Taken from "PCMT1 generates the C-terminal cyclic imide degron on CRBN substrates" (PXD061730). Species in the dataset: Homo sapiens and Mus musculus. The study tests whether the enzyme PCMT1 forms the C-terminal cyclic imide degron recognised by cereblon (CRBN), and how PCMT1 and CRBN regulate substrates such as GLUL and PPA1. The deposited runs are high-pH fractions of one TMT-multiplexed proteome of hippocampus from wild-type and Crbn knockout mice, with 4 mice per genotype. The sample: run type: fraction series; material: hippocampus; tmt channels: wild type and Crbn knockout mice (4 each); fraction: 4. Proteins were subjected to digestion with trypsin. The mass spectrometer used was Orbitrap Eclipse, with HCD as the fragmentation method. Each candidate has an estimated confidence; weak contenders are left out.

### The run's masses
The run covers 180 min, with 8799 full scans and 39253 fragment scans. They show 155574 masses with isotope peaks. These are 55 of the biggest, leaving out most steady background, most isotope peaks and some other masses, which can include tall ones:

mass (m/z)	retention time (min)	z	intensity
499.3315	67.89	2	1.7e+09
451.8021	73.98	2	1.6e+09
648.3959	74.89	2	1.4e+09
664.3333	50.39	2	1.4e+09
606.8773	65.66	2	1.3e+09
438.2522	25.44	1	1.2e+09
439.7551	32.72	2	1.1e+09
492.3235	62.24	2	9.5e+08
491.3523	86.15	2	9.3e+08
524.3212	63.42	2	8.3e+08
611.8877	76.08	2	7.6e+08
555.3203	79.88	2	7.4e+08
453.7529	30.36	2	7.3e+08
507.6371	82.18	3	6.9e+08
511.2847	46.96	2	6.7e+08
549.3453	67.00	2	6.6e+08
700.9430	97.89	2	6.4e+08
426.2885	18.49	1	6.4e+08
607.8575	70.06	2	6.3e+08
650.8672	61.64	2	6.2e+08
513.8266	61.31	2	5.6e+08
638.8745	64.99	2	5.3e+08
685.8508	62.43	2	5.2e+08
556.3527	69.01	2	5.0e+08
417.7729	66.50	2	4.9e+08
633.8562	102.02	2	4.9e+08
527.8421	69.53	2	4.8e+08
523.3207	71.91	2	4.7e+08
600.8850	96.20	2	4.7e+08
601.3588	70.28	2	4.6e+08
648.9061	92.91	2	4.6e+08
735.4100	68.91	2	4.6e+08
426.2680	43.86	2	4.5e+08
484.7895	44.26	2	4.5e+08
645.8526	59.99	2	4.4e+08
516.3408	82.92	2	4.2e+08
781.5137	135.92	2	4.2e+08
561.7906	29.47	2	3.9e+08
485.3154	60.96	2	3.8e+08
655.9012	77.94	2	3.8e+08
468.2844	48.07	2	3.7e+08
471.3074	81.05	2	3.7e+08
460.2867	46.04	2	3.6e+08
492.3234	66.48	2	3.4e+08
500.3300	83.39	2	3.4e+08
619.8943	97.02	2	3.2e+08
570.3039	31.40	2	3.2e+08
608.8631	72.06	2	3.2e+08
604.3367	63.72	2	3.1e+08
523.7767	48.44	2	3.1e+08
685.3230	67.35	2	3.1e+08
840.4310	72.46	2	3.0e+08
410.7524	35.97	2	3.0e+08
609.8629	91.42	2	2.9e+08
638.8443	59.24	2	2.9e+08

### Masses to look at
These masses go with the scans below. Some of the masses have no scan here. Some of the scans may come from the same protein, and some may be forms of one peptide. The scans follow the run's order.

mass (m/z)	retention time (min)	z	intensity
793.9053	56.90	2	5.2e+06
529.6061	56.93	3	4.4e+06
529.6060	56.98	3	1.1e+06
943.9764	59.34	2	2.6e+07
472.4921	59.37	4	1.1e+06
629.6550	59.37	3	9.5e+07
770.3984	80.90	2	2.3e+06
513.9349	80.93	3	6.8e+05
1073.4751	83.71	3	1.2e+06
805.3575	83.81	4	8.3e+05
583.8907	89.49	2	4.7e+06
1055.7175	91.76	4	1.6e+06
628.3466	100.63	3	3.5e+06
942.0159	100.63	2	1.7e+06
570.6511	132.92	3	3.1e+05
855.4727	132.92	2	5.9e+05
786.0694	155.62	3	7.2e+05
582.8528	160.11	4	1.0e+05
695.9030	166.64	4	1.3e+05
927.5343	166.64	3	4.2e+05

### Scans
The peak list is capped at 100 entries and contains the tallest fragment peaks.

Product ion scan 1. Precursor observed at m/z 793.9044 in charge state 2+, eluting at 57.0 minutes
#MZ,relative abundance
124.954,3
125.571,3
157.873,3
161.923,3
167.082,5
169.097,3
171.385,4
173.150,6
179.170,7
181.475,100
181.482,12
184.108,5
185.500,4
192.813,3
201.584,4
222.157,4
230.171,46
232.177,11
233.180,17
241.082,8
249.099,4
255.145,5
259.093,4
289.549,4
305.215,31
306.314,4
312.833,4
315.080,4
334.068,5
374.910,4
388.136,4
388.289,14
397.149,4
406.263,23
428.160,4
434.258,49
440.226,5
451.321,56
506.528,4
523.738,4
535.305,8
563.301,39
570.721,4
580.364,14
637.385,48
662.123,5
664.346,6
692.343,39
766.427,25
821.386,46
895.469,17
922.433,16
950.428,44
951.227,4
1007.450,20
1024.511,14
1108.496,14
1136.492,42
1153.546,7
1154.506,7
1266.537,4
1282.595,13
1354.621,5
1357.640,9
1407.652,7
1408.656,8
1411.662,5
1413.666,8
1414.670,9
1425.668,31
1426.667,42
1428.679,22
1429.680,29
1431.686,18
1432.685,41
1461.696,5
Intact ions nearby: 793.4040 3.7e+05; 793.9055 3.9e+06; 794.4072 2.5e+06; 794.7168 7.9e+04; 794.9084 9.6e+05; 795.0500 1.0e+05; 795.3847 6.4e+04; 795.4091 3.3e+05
Fragment ions: int EE-H2O 241.082 | int EE 259.093 | whole tag 305.215 | int EEE 388.136 | a1 406.263 | b1 434.258 | y1 451.321 | a2 535.305 | b2 563.301 | y2 580.364 | y3 637.385 | a3 664.346 | b3 692.343 | y4 766.427 | b4 821.386 | y5 895.469 | a5 922.433 | b5 950.428 | b6 1007.450 | y6 1024.511 | a7 1108.496 | b7 1136.492 | y7 1153.546
Matches:
* (tmtpro)-EEEEEGEK(tmtpro) (prob. 99%)
Protein: Neurofilament medium polypeptide (Nefm, P08553) (or a close relative)

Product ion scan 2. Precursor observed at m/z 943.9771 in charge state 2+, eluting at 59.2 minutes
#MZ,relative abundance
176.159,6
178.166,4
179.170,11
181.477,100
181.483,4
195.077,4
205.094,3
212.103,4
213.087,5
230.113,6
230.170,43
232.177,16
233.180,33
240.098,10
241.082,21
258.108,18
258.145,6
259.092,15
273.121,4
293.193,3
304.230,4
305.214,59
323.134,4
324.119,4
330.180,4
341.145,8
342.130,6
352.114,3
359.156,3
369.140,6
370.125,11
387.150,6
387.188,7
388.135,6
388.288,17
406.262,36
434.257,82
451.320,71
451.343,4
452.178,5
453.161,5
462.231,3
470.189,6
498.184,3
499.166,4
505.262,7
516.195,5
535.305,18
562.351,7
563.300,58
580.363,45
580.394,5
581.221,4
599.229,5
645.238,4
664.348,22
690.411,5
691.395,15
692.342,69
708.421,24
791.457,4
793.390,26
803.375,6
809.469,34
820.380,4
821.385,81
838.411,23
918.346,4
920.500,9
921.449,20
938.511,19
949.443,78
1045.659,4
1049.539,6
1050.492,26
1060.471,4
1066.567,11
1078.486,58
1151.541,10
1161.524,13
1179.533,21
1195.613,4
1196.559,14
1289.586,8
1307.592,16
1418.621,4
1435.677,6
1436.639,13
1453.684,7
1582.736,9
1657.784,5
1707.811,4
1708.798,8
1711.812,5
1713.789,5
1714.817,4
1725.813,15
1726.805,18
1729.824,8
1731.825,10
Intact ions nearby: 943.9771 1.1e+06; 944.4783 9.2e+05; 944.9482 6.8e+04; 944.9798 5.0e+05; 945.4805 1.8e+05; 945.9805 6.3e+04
Fragment ions: int TQ-H2O 212.103 | int TQ 230.113 | int EQ-H2O 240.098 | int EE-H2O 241.082 | int EQ 258.108 | int EE 259.092 | whole tag 305.214 | int QET-H2O 341.145 | int QET 359.156 | int EEQ-H2O 369.140 | int EEE-H2O 370.125 | int EEQ 387.150 | int EEE 388.135 | a1 406.262 | b1 434.257 | y1 451.320 | int EEEQ 516.195 | a2 535.305 | y2-H2O 562.351 | b2 563.300 | y2 580.363 | a3 664.348 | y3-H2O 690.411 | y3-NH3 691.395 | b3 692.342 | y3 708.421 | y4-H2O 791.457 | a4 793.390 | b4-H2O 803.375 | y4 809.469 | b4 821.385 | y5-H2O 920.500 | a5 921.449 | y5 938.511 | b5 949.443 | y6-NH3 1049.539 | a6 1050.492 | b6-H2O 1060.471 | y6 1066.567 | b6 1078.486 | a7 1151.541 | b7-H2O 1161.524 | b7 1179.533 | y7 1195.613 | b8-H2O 1289.586 | b8 1307.592 | b9-H2O 1418.621 | y9-H2O 1435.677 | b9 1436.639
Matches:
* (tmtpro)-EEEEQETQEK(tmtpro) (prob. 99%)
Protein: Neurofilament medium polypeptide (Nefm, P08553)

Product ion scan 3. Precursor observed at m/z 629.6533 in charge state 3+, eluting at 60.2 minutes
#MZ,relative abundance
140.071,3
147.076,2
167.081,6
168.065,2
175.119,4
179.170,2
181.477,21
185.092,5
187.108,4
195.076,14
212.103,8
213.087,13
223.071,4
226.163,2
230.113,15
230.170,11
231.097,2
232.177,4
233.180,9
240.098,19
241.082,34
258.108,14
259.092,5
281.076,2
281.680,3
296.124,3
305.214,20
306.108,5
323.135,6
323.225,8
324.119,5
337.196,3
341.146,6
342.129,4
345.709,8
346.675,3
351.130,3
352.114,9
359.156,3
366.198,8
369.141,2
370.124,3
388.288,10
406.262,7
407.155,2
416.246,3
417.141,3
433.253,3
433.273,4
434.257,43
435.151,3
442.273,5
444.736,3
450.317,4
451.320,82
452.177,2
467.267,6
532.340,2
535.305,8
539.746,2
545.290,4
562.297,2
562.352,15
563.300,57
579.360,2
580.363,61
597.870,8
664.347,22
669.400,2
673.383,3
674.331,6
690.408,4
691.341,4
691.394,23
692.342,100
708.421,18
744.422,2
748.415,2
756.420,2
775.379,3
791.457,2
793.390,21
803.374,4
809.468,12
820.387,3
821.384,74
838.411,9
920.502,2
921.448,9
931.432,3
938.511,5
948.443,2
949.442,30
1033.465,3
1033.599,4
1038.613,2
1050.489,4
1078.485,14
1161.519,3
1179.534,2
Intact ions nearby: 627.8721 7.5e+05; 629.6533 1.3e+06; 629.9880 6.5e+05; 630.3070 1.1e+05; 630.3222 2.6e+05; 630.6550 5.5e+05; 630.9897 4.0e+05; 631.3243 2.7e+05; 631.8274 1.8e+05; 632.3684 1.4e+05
The same neutral mass as scan 2, in a different charge state. Shared peaks include scan 2's b5, b6, b7, y1, y2, y3, y4 and y5.
Fragment ions: int TQ-H2O 212.103 | int ET-H2O 213.087 | y1(2+) 226.163 | int TQ 230.113 | int ET 231.097 | int EQ-H2O 240.098 | int EE-H2O 241.082 | int EQ 258.108 | int EE 259.092 | y2-H2O(2+) 281.680 | whole tag 305.214 | int QET-H2O 341.146 | y3-H2O(2+) 345.709 | int QET 359.156 | a1 406.262 | b1 434.257 | y1 451.320 | a2 535.305 | b2-H2O 545.290 | y2-H2O 562.352 | b2 563.300 | y2 580.363 | a3 664.347 | b3-H2O 674.331 | y3-H2O 690.408 | y3-NH3 691.394 | b3 692.342 | y3 708.421 | y4-H2O 791.457 | a4 793.390 | b4-H2O 803.374 | y4 809.468 | b4 821.384 | y5-H2O 920.502 | a5 921.448 | b5-H2O 931.432 | y5 938.511 | b5 949.442 | a6 1050.489 | b6 1078.485 | b7-H2O 1161.519 | b7 1179.534
Matches:
* (tmtpro)-EEEEQETQEK(tmtpro) (prob. 99%)
Protein: Neurofilament medium polypeptide (Nefm, P08553)

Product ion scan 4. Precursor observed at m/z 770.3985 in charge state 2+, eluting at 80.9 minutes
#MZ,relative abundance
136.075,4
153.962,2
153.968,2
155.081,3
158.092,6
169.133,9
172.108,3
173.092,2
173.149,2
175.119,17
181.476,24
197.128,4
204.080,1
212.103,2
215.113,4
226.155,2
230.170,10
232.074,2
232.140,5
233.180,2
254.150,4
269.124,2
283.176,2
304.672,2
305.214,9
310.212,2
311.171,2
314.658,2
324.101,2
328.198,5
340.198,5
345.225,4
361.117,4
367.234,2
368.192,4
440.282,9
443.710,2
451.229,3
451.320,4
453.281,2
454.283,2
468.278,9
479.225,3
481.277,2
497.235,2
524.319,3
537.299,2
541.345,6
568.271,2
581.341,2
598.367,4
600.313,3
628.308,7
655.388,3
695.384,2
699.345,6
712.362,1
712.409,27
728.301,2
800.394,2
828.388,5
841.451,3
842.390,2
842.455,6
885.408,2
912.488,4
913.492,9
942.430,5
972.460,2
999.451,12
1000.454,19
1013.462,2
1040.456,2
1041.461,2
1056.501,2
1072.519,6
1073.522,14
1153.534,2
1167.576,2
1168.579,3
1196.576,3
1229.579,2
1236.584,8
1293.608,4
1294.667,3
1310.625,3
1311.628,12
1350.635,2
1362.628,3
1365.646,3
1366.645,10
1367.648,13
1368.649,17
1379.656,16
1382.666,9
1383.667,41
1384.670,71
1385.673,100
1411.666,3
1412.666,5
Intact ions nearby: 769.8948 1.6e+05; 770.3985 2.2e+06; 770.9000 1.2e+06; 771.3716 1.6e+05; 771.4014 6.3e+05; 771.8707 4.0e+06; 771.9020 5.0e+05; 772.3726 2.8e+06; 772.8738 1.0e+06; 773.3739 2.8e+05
Fragment ions: imm. Y 136.075 | y1-NH3 158.092 | y1 175.119 | int GGP 212.103 | y2-NH3 215.113 | y2 232.140 | int GPV 254.150 | int GGGP 269.124 | whole tag 305.214 | int PVL 310.212 | int GGPV 311.171 | y7(2+) 328.198 | y3 345.225 | int C(cam)AE 361.117 | int GPVL 367.234 | a1 440.282 | b1 468.278 | y5-NH3 524.319 | y5 541.345 | y6-NH3 581.341 | y6 598.367 | a2 600.313 | b2 628.308 | y7 655.388 | y8-NH3 695.384 | b3 699.345 | y8 712.409 | a4 800.394 | b4 828.388 | y9 841.451 | b5 885.408 | y10 912.488 | b6 942.430 | b7 999.451 | y11 1072.519
Matches:
* (tmtpro)-YC(cam)AEGGGPVLGR (prob. 99%)
Protein: Voltage-dependent L-type calcium channel subunit beta-1 (Cacnb1, Q8R3Z5)

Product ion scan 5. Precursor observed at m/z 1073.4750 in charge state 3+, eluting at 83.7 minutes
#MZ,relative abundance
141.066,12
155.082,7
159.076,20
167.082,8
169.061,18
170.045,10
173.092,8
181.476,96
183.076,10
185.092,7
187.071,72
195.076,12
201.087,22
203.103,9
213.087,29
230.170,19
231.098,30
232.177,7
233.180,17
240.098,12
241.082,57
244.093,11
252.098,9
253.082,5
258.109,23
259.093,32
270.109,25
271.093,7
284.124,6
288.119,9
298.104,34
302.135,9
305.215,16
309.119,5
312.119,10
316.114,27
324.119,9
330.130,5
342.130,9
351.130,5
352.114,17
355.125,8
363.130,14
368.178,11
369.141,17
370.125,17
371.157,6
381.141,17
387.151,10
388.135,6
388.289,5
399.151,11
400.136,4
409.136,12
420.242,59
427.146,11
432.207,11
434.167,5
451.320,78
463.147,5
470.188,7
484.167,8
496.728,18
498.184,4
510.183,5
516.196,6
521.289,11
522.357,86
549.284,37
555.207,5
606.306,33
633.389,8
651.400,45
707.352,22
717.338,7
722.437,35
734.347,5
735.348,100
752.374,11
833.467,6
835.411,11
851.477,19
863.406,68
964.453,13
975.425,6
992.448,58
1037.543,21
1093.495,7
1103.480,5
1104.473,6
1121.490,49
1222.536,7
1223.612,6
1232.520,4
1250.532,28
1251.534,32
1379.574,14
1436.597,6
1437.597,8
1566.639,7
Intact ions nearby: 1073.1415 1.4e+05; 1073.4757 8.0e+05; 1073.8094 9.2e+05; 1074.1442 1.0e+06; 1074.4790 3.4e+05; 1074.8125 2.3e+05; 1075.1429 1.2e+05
Fragment ions: int EG-CO 159.076 | int EG-H2O 169.061 | int EA-CO 173.092 | int EA-H2O 183.076 | int EG 187.071 | int EA 201.087 | int ET-CO 203.103 | int ET-H2O 213.087 | int ET 231.098 | int EQ-H2O 240.098 | int EE-H2O 241.082 | int GEG 244.093 | int EQ 258.109 | int EE 259.093 | int GET-H2O 270.109 | int TEA-H2O 284.124 | int GET 288.119 | int EGE-H2O 298.104 | int TEA 302.135 | whole tag 305.215 | int EAE-H2O 312.119 | int EGE 316.114 | int EAE 330.130 | int EQE-H2O 369.141 | int EEE-H2O 370.125 | int EQE 387.151 | int EEE 388.135 | b1 420.242 | y1 451.320 | int EQEE 516.196 | a2 521.289 | y2 522.357 | b2 549.284 | b3 606.306 | y3-H2O 633.389 | y3 651.400 | a4 707.352 | b4-H2O 717.338 | y4 722.437 | b4 735.348 | y5-H2O 833.467 | a5 835.411 | y5 851.477 | b5 863.406 | a6 964.453 | b6-NH3 975.425 | b6 992.448 | y7 1037.543 | a7 1093.495 | b7-H2O 1103.480 | b7-NH3 1104.473 | b7 1121.490 | a8 1222.536 | y9 1223.612 | b8-H2O 1232.520 | b8 1250.532 | b8+i 1251.534 | b9 1379.574 | b10 1436.597 | b10+i 1437.597
Matches:
* (tmtpro)-DEGEQEEEEGETEAEGEGEEAEAK(tmtpro) (prob. 99%)
Protein: Neurofilament medium polypeptide (Nefm, P08553)

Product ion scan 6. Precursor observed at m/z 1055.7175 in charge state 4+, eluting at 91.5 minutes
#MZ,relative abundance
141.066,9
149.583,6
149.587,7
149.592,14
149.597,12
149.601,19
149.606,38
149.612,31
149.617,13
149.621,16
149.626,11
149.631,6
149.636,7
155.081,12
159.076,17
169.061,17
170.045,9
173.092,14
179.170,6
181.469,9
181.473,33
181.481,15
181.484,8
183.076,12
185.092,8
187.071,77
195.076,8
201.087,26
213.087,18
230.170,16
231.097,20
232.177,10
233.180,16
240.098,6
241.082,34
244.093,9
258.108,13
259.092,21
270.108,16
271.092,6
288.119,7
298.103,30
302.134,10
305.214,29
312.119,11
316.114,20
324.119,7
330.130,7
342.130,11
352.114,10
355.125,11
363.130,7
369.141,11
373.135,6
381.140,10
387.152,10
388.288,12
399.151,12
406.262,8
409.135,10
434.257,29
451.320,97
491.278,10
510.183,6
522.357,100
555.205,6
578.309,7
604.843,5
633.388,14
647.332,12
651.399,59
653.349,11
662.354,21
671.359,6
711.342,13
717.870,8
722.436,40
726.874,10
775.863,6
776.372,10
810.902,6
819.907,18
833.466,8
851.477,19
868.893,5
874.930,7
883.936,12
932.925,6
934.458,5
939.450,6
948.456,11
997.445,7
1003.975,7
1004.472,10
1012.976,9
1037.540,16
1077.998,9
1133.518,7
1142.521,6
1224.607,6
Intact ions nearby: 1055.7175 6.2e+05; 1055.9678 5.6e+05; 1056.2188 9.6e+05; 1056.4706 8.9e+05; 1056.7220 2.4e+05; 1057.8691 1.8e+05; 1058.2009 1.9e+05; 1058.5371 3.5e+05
Against scan 5, the neutral mass is about 1001.44 Da heavier. Recurring here: scan 5's y1, y2, y3, y4, y5 and y7.
Fragment ions: int AEG-H2O 240.098 | int GEG 244.093 | int AEG 258.108 | int GET-H2O 270.108 | int GET 288.119 | int EGE-H2O 298.103 | int TEA 302.134 | whole tag 305.214 | int EAE-H2O 312.119 | int EGE 316.114 | int EAE 330.130 | int EQE-H2O 369.141 | int EGEG 373.135 | int EQE 387.152 | a1 406.262 | b1 434.257 | y1 451.320 | b2 491.278 | y2 522.357 | b3 578.309 | b6-H3PO4(2+) 604.843 | y3-H2O 633.388 | b4-H3PO4 647.332 | y3 651.399 | b7-H3PO4(2+) 662.354 | b7(2+) 711.342 | y4 722.436 | b8-H3PO4(2+) 726.874 | b8(2+) 775.863 | b5-H3PO4 776.372 | b10-H3PO4(2+) 819.907 | y5-H2O 833.466 | y5 851.477 | b10(2+) 868.893 | b11-H3PO4(2+) 883.936 | b11(2+) 932.925 | b12-H3PO4(2+) 948.456 | b12(2+) 997.445 | b13-H3PO4(2+) 1012.976 | y7 1037.540
Matches:
* (tmtpro)-EGSS(ph)EK(tmtpro)DEGEQEEEEGETEAEGEGEEAEAK(tmtpro) (prob. 85%)
* (tmtpro)-EGS(ph)SEK(tmtpro)DEGEQEEEEGETEAEGEGEEAEAK(tmtpro) (prob. 10%)
These differ only in where the modification sits.
Protein: Neurofilament medium polypeptide (Nefm, P08553)

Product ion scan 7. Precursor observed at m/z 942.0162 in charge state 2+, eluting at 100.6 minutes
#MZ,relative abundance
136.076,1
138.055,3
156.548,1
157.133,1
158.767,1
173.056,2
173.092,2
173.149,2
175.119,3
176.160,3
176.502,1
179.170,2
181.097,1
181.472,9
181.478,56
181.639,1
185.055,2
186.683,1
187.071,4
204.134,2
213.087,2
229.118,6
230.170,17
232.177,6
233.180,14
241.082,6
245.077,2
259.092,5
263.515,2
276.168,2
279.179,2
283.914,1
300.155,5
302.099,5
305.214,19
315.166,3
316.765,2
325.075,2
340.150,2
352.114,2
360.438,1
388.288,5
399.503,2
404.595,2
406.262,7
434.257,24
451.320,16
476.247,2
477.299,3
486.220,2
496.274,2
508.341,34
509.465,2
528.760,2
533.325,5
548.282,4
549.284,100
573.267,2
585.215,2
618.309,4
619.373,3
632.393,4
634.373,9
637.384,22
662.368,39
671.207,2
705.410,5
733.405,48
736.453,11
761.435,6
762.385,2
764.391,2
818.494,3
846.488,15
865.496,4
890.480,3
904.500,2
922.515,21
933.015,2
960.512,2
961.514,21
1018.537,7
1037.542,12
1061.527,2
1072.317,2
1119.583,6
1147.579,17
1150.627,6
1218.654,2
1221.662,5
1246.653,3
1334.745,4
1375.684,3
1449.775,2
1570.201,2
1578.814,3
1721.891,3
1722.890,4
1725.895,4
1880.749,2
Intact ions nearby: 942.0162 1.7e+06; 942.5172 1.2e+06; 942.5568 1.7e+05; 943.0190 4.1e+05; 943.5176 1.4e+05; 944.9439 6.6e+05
Fragment ions: int N(deam)G 173.056 | int GE 187.071 | int DI 229.118 | int DIA 300.155 | int N(deam)GE 302.099 | whole tag 305.214 | a1 406.262 | b1 434.257 | y1 451.320 | y2 508.341 | b2 549.284 | y3-H2O 619.373 | a3 634.373 | y3 637.384 | b3 662.368 | a4 705.410 | b4 733.405 | y4 736.453 | a5 818.494 | b5 846.488 | y5 865.496 | y6-H2O 904.500 | y6 922.515 | precursor-H2O(2+) 933.015 | b6 961.514 | b7 1018.537 | y7 1037.542 | a8 1119.583 | b8 1147.579 | y8 1150.627 | a9 1218.654 | y9 1221.662 | b9 1246.653 | y10 1334.745 | b10 1375.684 | y11 1449.775
Matches:
* (tmtpro)-EDIAIN(deam)GEVEGK(tmtpro) (prob. 99%)
Protein: Neurofilament medium polypeptide (Nefm, P08553)

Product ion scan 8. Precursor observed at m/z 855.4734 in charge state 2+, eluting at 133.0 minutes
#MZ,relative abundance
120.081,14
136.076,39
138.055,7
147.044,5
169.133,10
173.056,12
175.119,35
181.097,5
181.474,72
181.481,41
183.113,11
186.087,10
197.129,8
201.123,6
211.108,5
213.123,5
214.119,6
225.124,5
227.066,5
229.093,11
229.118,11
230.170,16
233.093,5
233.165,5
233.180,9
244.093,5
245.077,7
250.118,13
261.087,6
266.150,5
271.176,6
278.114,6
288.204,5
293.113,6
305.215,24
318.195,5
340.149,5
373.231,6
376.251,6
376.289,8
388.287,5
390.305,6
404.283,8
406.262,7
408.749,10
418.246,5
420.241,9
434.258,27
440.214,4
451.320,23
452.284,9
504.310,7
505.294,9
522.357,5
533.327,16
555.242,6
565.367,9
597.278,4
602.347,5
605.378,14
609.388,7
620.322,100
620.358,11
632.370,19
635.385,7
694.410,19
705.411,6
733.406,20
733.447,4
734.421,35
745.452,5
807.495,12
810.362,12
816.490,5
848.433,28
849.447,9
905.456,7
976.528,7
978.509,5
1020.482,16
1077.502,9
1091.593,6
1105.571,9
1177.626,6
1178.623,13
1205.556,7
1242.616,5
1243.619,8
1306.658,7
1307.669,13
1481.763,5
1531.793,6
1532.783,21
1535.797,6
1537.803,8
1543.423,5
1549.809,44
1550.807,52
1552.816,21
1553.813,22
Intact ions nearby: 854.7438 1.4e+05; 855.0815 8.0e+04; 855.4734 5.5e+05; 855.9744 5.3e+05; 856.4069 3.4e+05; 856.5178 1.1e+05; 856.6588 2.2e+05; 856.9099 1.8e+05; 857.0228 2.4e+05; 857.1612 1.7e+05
Fragment ions: imm. F 120.081 | y1 175.119 | y2-NH3 271.176 | y2 288.204 | whole tag 305.215 | a1 376.289 | b1 404.283 | y3-NH3 418.246 | b2 533.327 | b3-H2O 602.347 | y5 605.378 | b3 620.358 | b4 733.447 | y6 734.421 | y7 849.447 | b6 976.528 | b7 1105.571 | y10 1177.626 | y11 1306.658
Matches:
* (tmtpro)-VQ(deam)SLQDEVAFLR (prob. 99%)
Protein: Neurofilament medium polypeptide (Nefm, P08553)

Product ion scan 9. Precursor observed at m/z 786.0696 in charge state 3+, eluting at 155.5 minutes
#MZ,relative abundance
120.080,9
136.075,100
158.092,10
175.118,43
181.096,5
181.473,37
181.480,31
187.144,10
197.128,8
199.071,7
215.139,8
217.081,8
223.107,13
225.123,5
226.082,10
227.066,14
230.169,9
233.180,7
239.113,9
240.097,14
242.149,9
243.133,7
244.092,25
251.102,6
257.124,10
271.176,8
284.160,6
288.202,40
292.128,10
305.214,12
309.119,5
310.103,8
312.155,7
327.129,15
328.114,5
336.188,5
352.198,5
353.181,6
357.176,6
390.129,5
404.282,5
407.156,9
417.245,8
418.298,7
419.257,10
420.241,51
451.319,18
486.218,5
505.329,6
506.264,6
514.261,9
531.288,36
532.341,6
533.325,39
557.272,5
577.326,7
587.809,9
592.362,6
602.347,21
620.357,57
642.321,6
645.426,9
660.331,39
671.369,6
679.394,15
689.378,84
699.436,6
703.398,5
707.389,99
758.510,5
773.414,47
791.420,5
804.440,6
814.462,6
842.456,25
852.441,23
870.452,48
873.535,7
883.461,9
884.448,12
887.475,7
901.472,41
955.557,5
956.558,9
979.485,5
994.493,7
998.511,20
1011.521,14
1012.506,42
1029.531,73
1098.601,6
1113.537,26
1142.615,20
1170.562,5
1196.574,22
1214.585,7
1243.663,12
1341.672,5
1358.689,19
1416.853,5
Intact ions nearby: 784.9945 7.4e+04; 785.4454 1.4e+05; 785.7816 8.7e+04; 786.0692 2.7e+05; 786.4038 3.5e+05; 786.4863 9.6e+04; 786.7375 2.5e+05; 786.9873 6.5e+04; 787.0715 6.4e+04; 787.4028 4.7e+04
Fragment ions: imm. Y 136.075 | y1-NH3 158.092 | y1 175.118 | int TI-CO 187.144 | int TI-H2O 197.128 | int DT-H2O 199.071 | int TI 215.139 | int DT 217.081 | int SY-CO 223.107 | int LE-H2O 225.123 | int IQ 242.149 | int LE 243.133 | int QD 244.092 | int SY 251.102 | int QQ 257.124 | y2-NH3 271.176 | y2 288.202 | int YQ 292.128 | whole tag 305.214 | int LEN 357.176 | int YQD 407.156 | y3 417.245 | b1 420.241 | int LENE 486.218 | a2 505.329 | y8-H2O(2+) 506.264 | y4-NH3 514.261 | y4 531.288 | b2 533.325 | a3 592.362 | b3-H2O 602.347 | b3 620.357 | y5-H2O 642.321 | y5 660.331 | a4 679.394 | b4-H2O 689.378 | b4 707.389 | y6 773.414 | a5 842.456 | b5-H2O 852.441 | b5 870.452 | y7-H2O 883.461 | y7-NH3 884.448 | y7 901.472 | b6 998.511 | y8-H2O 1011.521 | y8-NH3 1012.506 | y8 1029.531 | b7 1113.537 | y9 1142.615 | b8-H2O 1196.574 | b8 1214.585 | y10 1243.663 | y11-NH3 1341.672 | y11 1358.689
Matches:
* (tmtpro)-DLSSYQDTIQQLENELR (prob. 99%)
Protein: Neurofilament medium polypeptide (Nefm, P08553)

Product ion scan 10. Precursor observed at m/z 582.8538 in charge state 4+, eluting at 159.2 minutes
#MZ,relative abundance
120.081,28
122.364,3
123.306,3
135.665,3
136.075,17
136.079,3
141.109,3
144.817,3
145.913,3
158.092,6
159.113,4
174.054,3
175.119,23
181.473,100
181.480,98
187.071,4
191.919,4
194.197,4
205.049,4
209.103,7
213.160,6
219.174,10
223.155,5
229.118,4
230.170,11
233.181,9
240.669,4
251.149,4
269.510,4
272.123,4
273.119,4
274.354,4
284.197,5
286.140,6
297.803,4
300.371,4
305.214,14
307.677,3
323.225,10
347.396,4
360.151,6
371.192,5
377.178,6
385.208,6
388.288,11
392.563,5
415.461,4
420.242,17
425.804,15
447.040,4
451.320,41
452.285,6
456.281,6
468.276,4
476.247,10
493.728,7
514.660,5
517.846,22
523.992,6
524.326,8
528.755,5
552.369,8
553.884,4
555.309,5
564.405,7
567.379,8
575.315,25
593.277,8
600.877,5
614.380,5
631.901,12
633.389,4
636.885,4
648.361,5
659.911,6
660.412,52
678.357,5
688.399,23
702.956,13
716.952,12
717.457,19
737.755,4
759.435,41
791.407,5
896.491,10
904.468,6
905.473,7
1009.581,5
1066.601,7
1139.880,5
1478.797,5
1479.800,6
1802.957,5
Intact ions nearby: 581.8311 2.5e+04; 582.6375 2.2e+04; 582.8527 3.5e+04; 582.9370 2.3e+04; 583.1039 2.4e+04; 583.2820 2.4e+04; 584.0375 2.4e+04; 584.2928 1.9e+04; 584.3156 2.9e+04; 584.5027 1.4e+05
Fragment ions: y1-NH3 158.092 | y1 175.119 | y2-NH3 273.119 | int AIV 284.197 | int VEG 286.140 | whole tag 305.214 | y3-NH3 360.151 | y3 377.178 | b2(2+) 425.804 | y4 476.247 | b4(2+) 517.846 | b9(3+) 523.992 | b9(3+)+i 524.326 | b5(2+) 567.379 | y5 575.315 | b6(2+) 631.901 | b7(2+) 660.412 | y6 688.399 | b8(2+) 716.952 | b8(2+)+i 717.457 | y7 759.435 | y8 896.491 | y9 1009.581 | y10 1066.601 | y14 1478.797 | y14+i 1479.800
Matches:
* (tmtpro)-K(tmtpro)LPSVEGLHAIVVSDR (prob. 99%)
Protein: Ragulator complex protein LAMTOR3 (Lamtor3, O88653)

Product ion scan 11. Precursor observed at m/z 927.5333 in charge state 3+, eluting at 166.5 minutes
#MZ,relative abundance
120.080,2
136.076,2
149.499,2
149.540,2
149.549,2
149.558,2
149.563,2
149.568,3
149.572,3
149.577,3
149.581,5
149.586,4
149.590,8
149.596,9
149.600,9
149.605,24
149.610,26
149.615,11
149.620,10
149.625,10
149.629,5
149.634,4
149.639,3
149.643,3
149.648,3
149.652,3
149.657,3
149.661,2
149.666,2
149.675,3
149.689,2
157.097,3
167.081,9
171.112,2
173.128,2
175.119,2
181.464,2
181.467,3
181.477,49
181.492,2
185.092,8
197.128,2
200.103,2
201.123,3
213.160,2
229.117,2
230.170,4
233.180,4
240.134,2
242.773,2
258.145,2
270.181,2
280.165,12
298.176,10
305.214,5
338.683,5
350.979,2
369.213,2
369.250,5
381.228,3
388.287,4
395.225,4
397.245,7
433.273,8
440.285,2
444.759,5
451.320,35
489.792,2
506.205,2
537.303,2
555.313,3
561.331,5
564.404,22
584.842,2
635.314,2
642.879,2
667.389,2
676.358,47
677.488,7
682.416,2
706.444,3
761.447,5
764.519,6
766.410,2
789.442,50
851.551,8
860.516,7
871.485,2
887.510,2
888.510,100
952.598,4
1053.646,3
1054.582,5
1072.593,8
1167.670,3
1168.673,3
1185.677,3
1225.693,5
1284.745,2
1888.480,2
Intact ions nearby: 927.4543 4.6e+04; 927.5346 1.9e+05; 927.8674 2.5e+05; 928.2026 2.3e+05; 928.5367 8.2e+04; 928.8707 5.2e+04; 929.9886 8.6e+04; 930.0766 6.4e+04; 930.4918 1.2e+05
Fragment ions: int PS-CO 157.097 | int PS-H2O 167.081 | int VA 171.112 | int SL-CO 173.128 | int PS 185.092 | int VP 197.128 | int SL 201.123 | int IV 213.160 | int DI 229.117 | int VAS-H2O 240.134 | int VAS 258.145 | int PSL-H2O 280.165 | int PSL 298.176 | whole tag 305.214 | int IVPS 397.245 | b1 433.273 | y1 451.320 | int PSLVAS 555.313 | b2 561.331 | y2 564.404 | y8(2+) 584.842 | b3 676.358 | y3 677.488 | a4 761.447 | y4 764.519 | b4 789.442 | y5 851.551 | a5 860.516 | b5-NH3 871.485 | b5 888.510 | y6 952.598 | y7 1053.646 | b7-H2O 1054.582 | b7 1072.593 | b8-H2O 1167.670 | y8 1168.673 | b8 1185.677 | y9 1225.693 | b9 1284.745
Matches:
* (tmtpro)-QQDIVPSLVASIGDTTSSLLK(tmtpro) (prob. 99%)
Protein: Intermembrane lipid transfer protein VPS13C (Vps13c, Q8BX70)

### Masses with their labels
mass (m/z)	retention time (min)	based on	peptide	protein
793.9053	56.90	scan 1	(tmtpro)-EEEEEGEK(tmtpro)	Nefm (or a close relative)
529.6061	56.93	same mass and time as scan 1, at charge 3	(tmtpro)-EEEEEGEK(tmtpro)	Nefm (or a close relative)
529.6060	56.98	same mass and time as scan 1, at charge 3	(tmtpro)-EEEEEGEK(tmtpro)	Nefm (or a close relative)
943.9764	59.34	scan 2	(tmtpro)-EEEEQETQEK(tmtpro)	Nefm
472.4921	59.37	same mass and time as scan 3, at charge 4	(tmtpro)-EEEEQETQEK(tmtpro)	Nefm
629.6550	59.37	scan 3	(tmtpro)-EEEEQETQEK(tmtpro)	Nefm
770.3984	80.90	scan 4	(tmtpro)-YC(cam)AEGGGPVLGR	Cacnb1
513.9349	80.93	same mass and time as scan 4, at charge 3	(tmtpro)-YC(cam)AEGGGPVLGR	Cacnb1
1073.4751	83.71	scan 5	(tmtpro)-DEGEQEEEEGETEAEGEGEEAEAK(tmtpro)	Nefm
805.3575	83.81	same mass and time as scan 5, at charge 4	(tmtpro)-DEGEQEEEEGETEAEGEGEEAEAK(tmtpro)	Nefm
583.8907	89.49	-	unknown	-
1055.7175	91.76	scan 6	(tmtpro)-EGSS(ph)EK(tmtpro)DEGEQEEEEGETEAEGEGEEAEAK(tmtpro) (site uncertain)	Nefm
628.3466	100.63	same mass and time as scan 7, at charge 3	(tmtpro)-EDIAIN(deam)GEVEGK(tmtpro)	Nefm
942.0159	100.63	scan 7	(tmtpro)-EDIAIN(deam)GEVEGK(tmtpro)	Nefm
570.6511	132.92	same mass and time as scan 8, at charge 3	(tmtpro)-VQ(deam)SLQDEVAFLR	Nefm
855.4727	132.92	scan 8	(tmtpro)-VQ(deam)SLQDEVAFLR	Nefm
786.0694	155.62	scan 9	(tmtpro)-DLSSYQDTIQQLENELR	Nefm
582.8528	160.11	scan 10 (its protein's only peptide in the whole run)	(tmtpro)-K(tmtpro)LPSVEGLHAIVVSDR	Lamtor3 (rests on one peptide)
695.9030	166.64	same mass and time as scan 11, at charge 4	(tmtpro)-QQDIVPSLVASIGDTTSSLLK(tmtpro)	Vps13c
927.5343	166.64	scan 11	(tmtpro)-QQDIVPSLVASIGDTTSSLLK(tmtpro)	Vps13c

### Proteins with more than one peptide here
- Scans 1, 2, 3, 5, 6, 7, 8 and 9: 7 peptides of Neurofilament medium polypeptide (Nefm, P08553). These scans cover residues 222-233, 353-369, 511-518, 548-577 and 730-751 of its 848 residues. 1 of the peptides could also come from a close relative.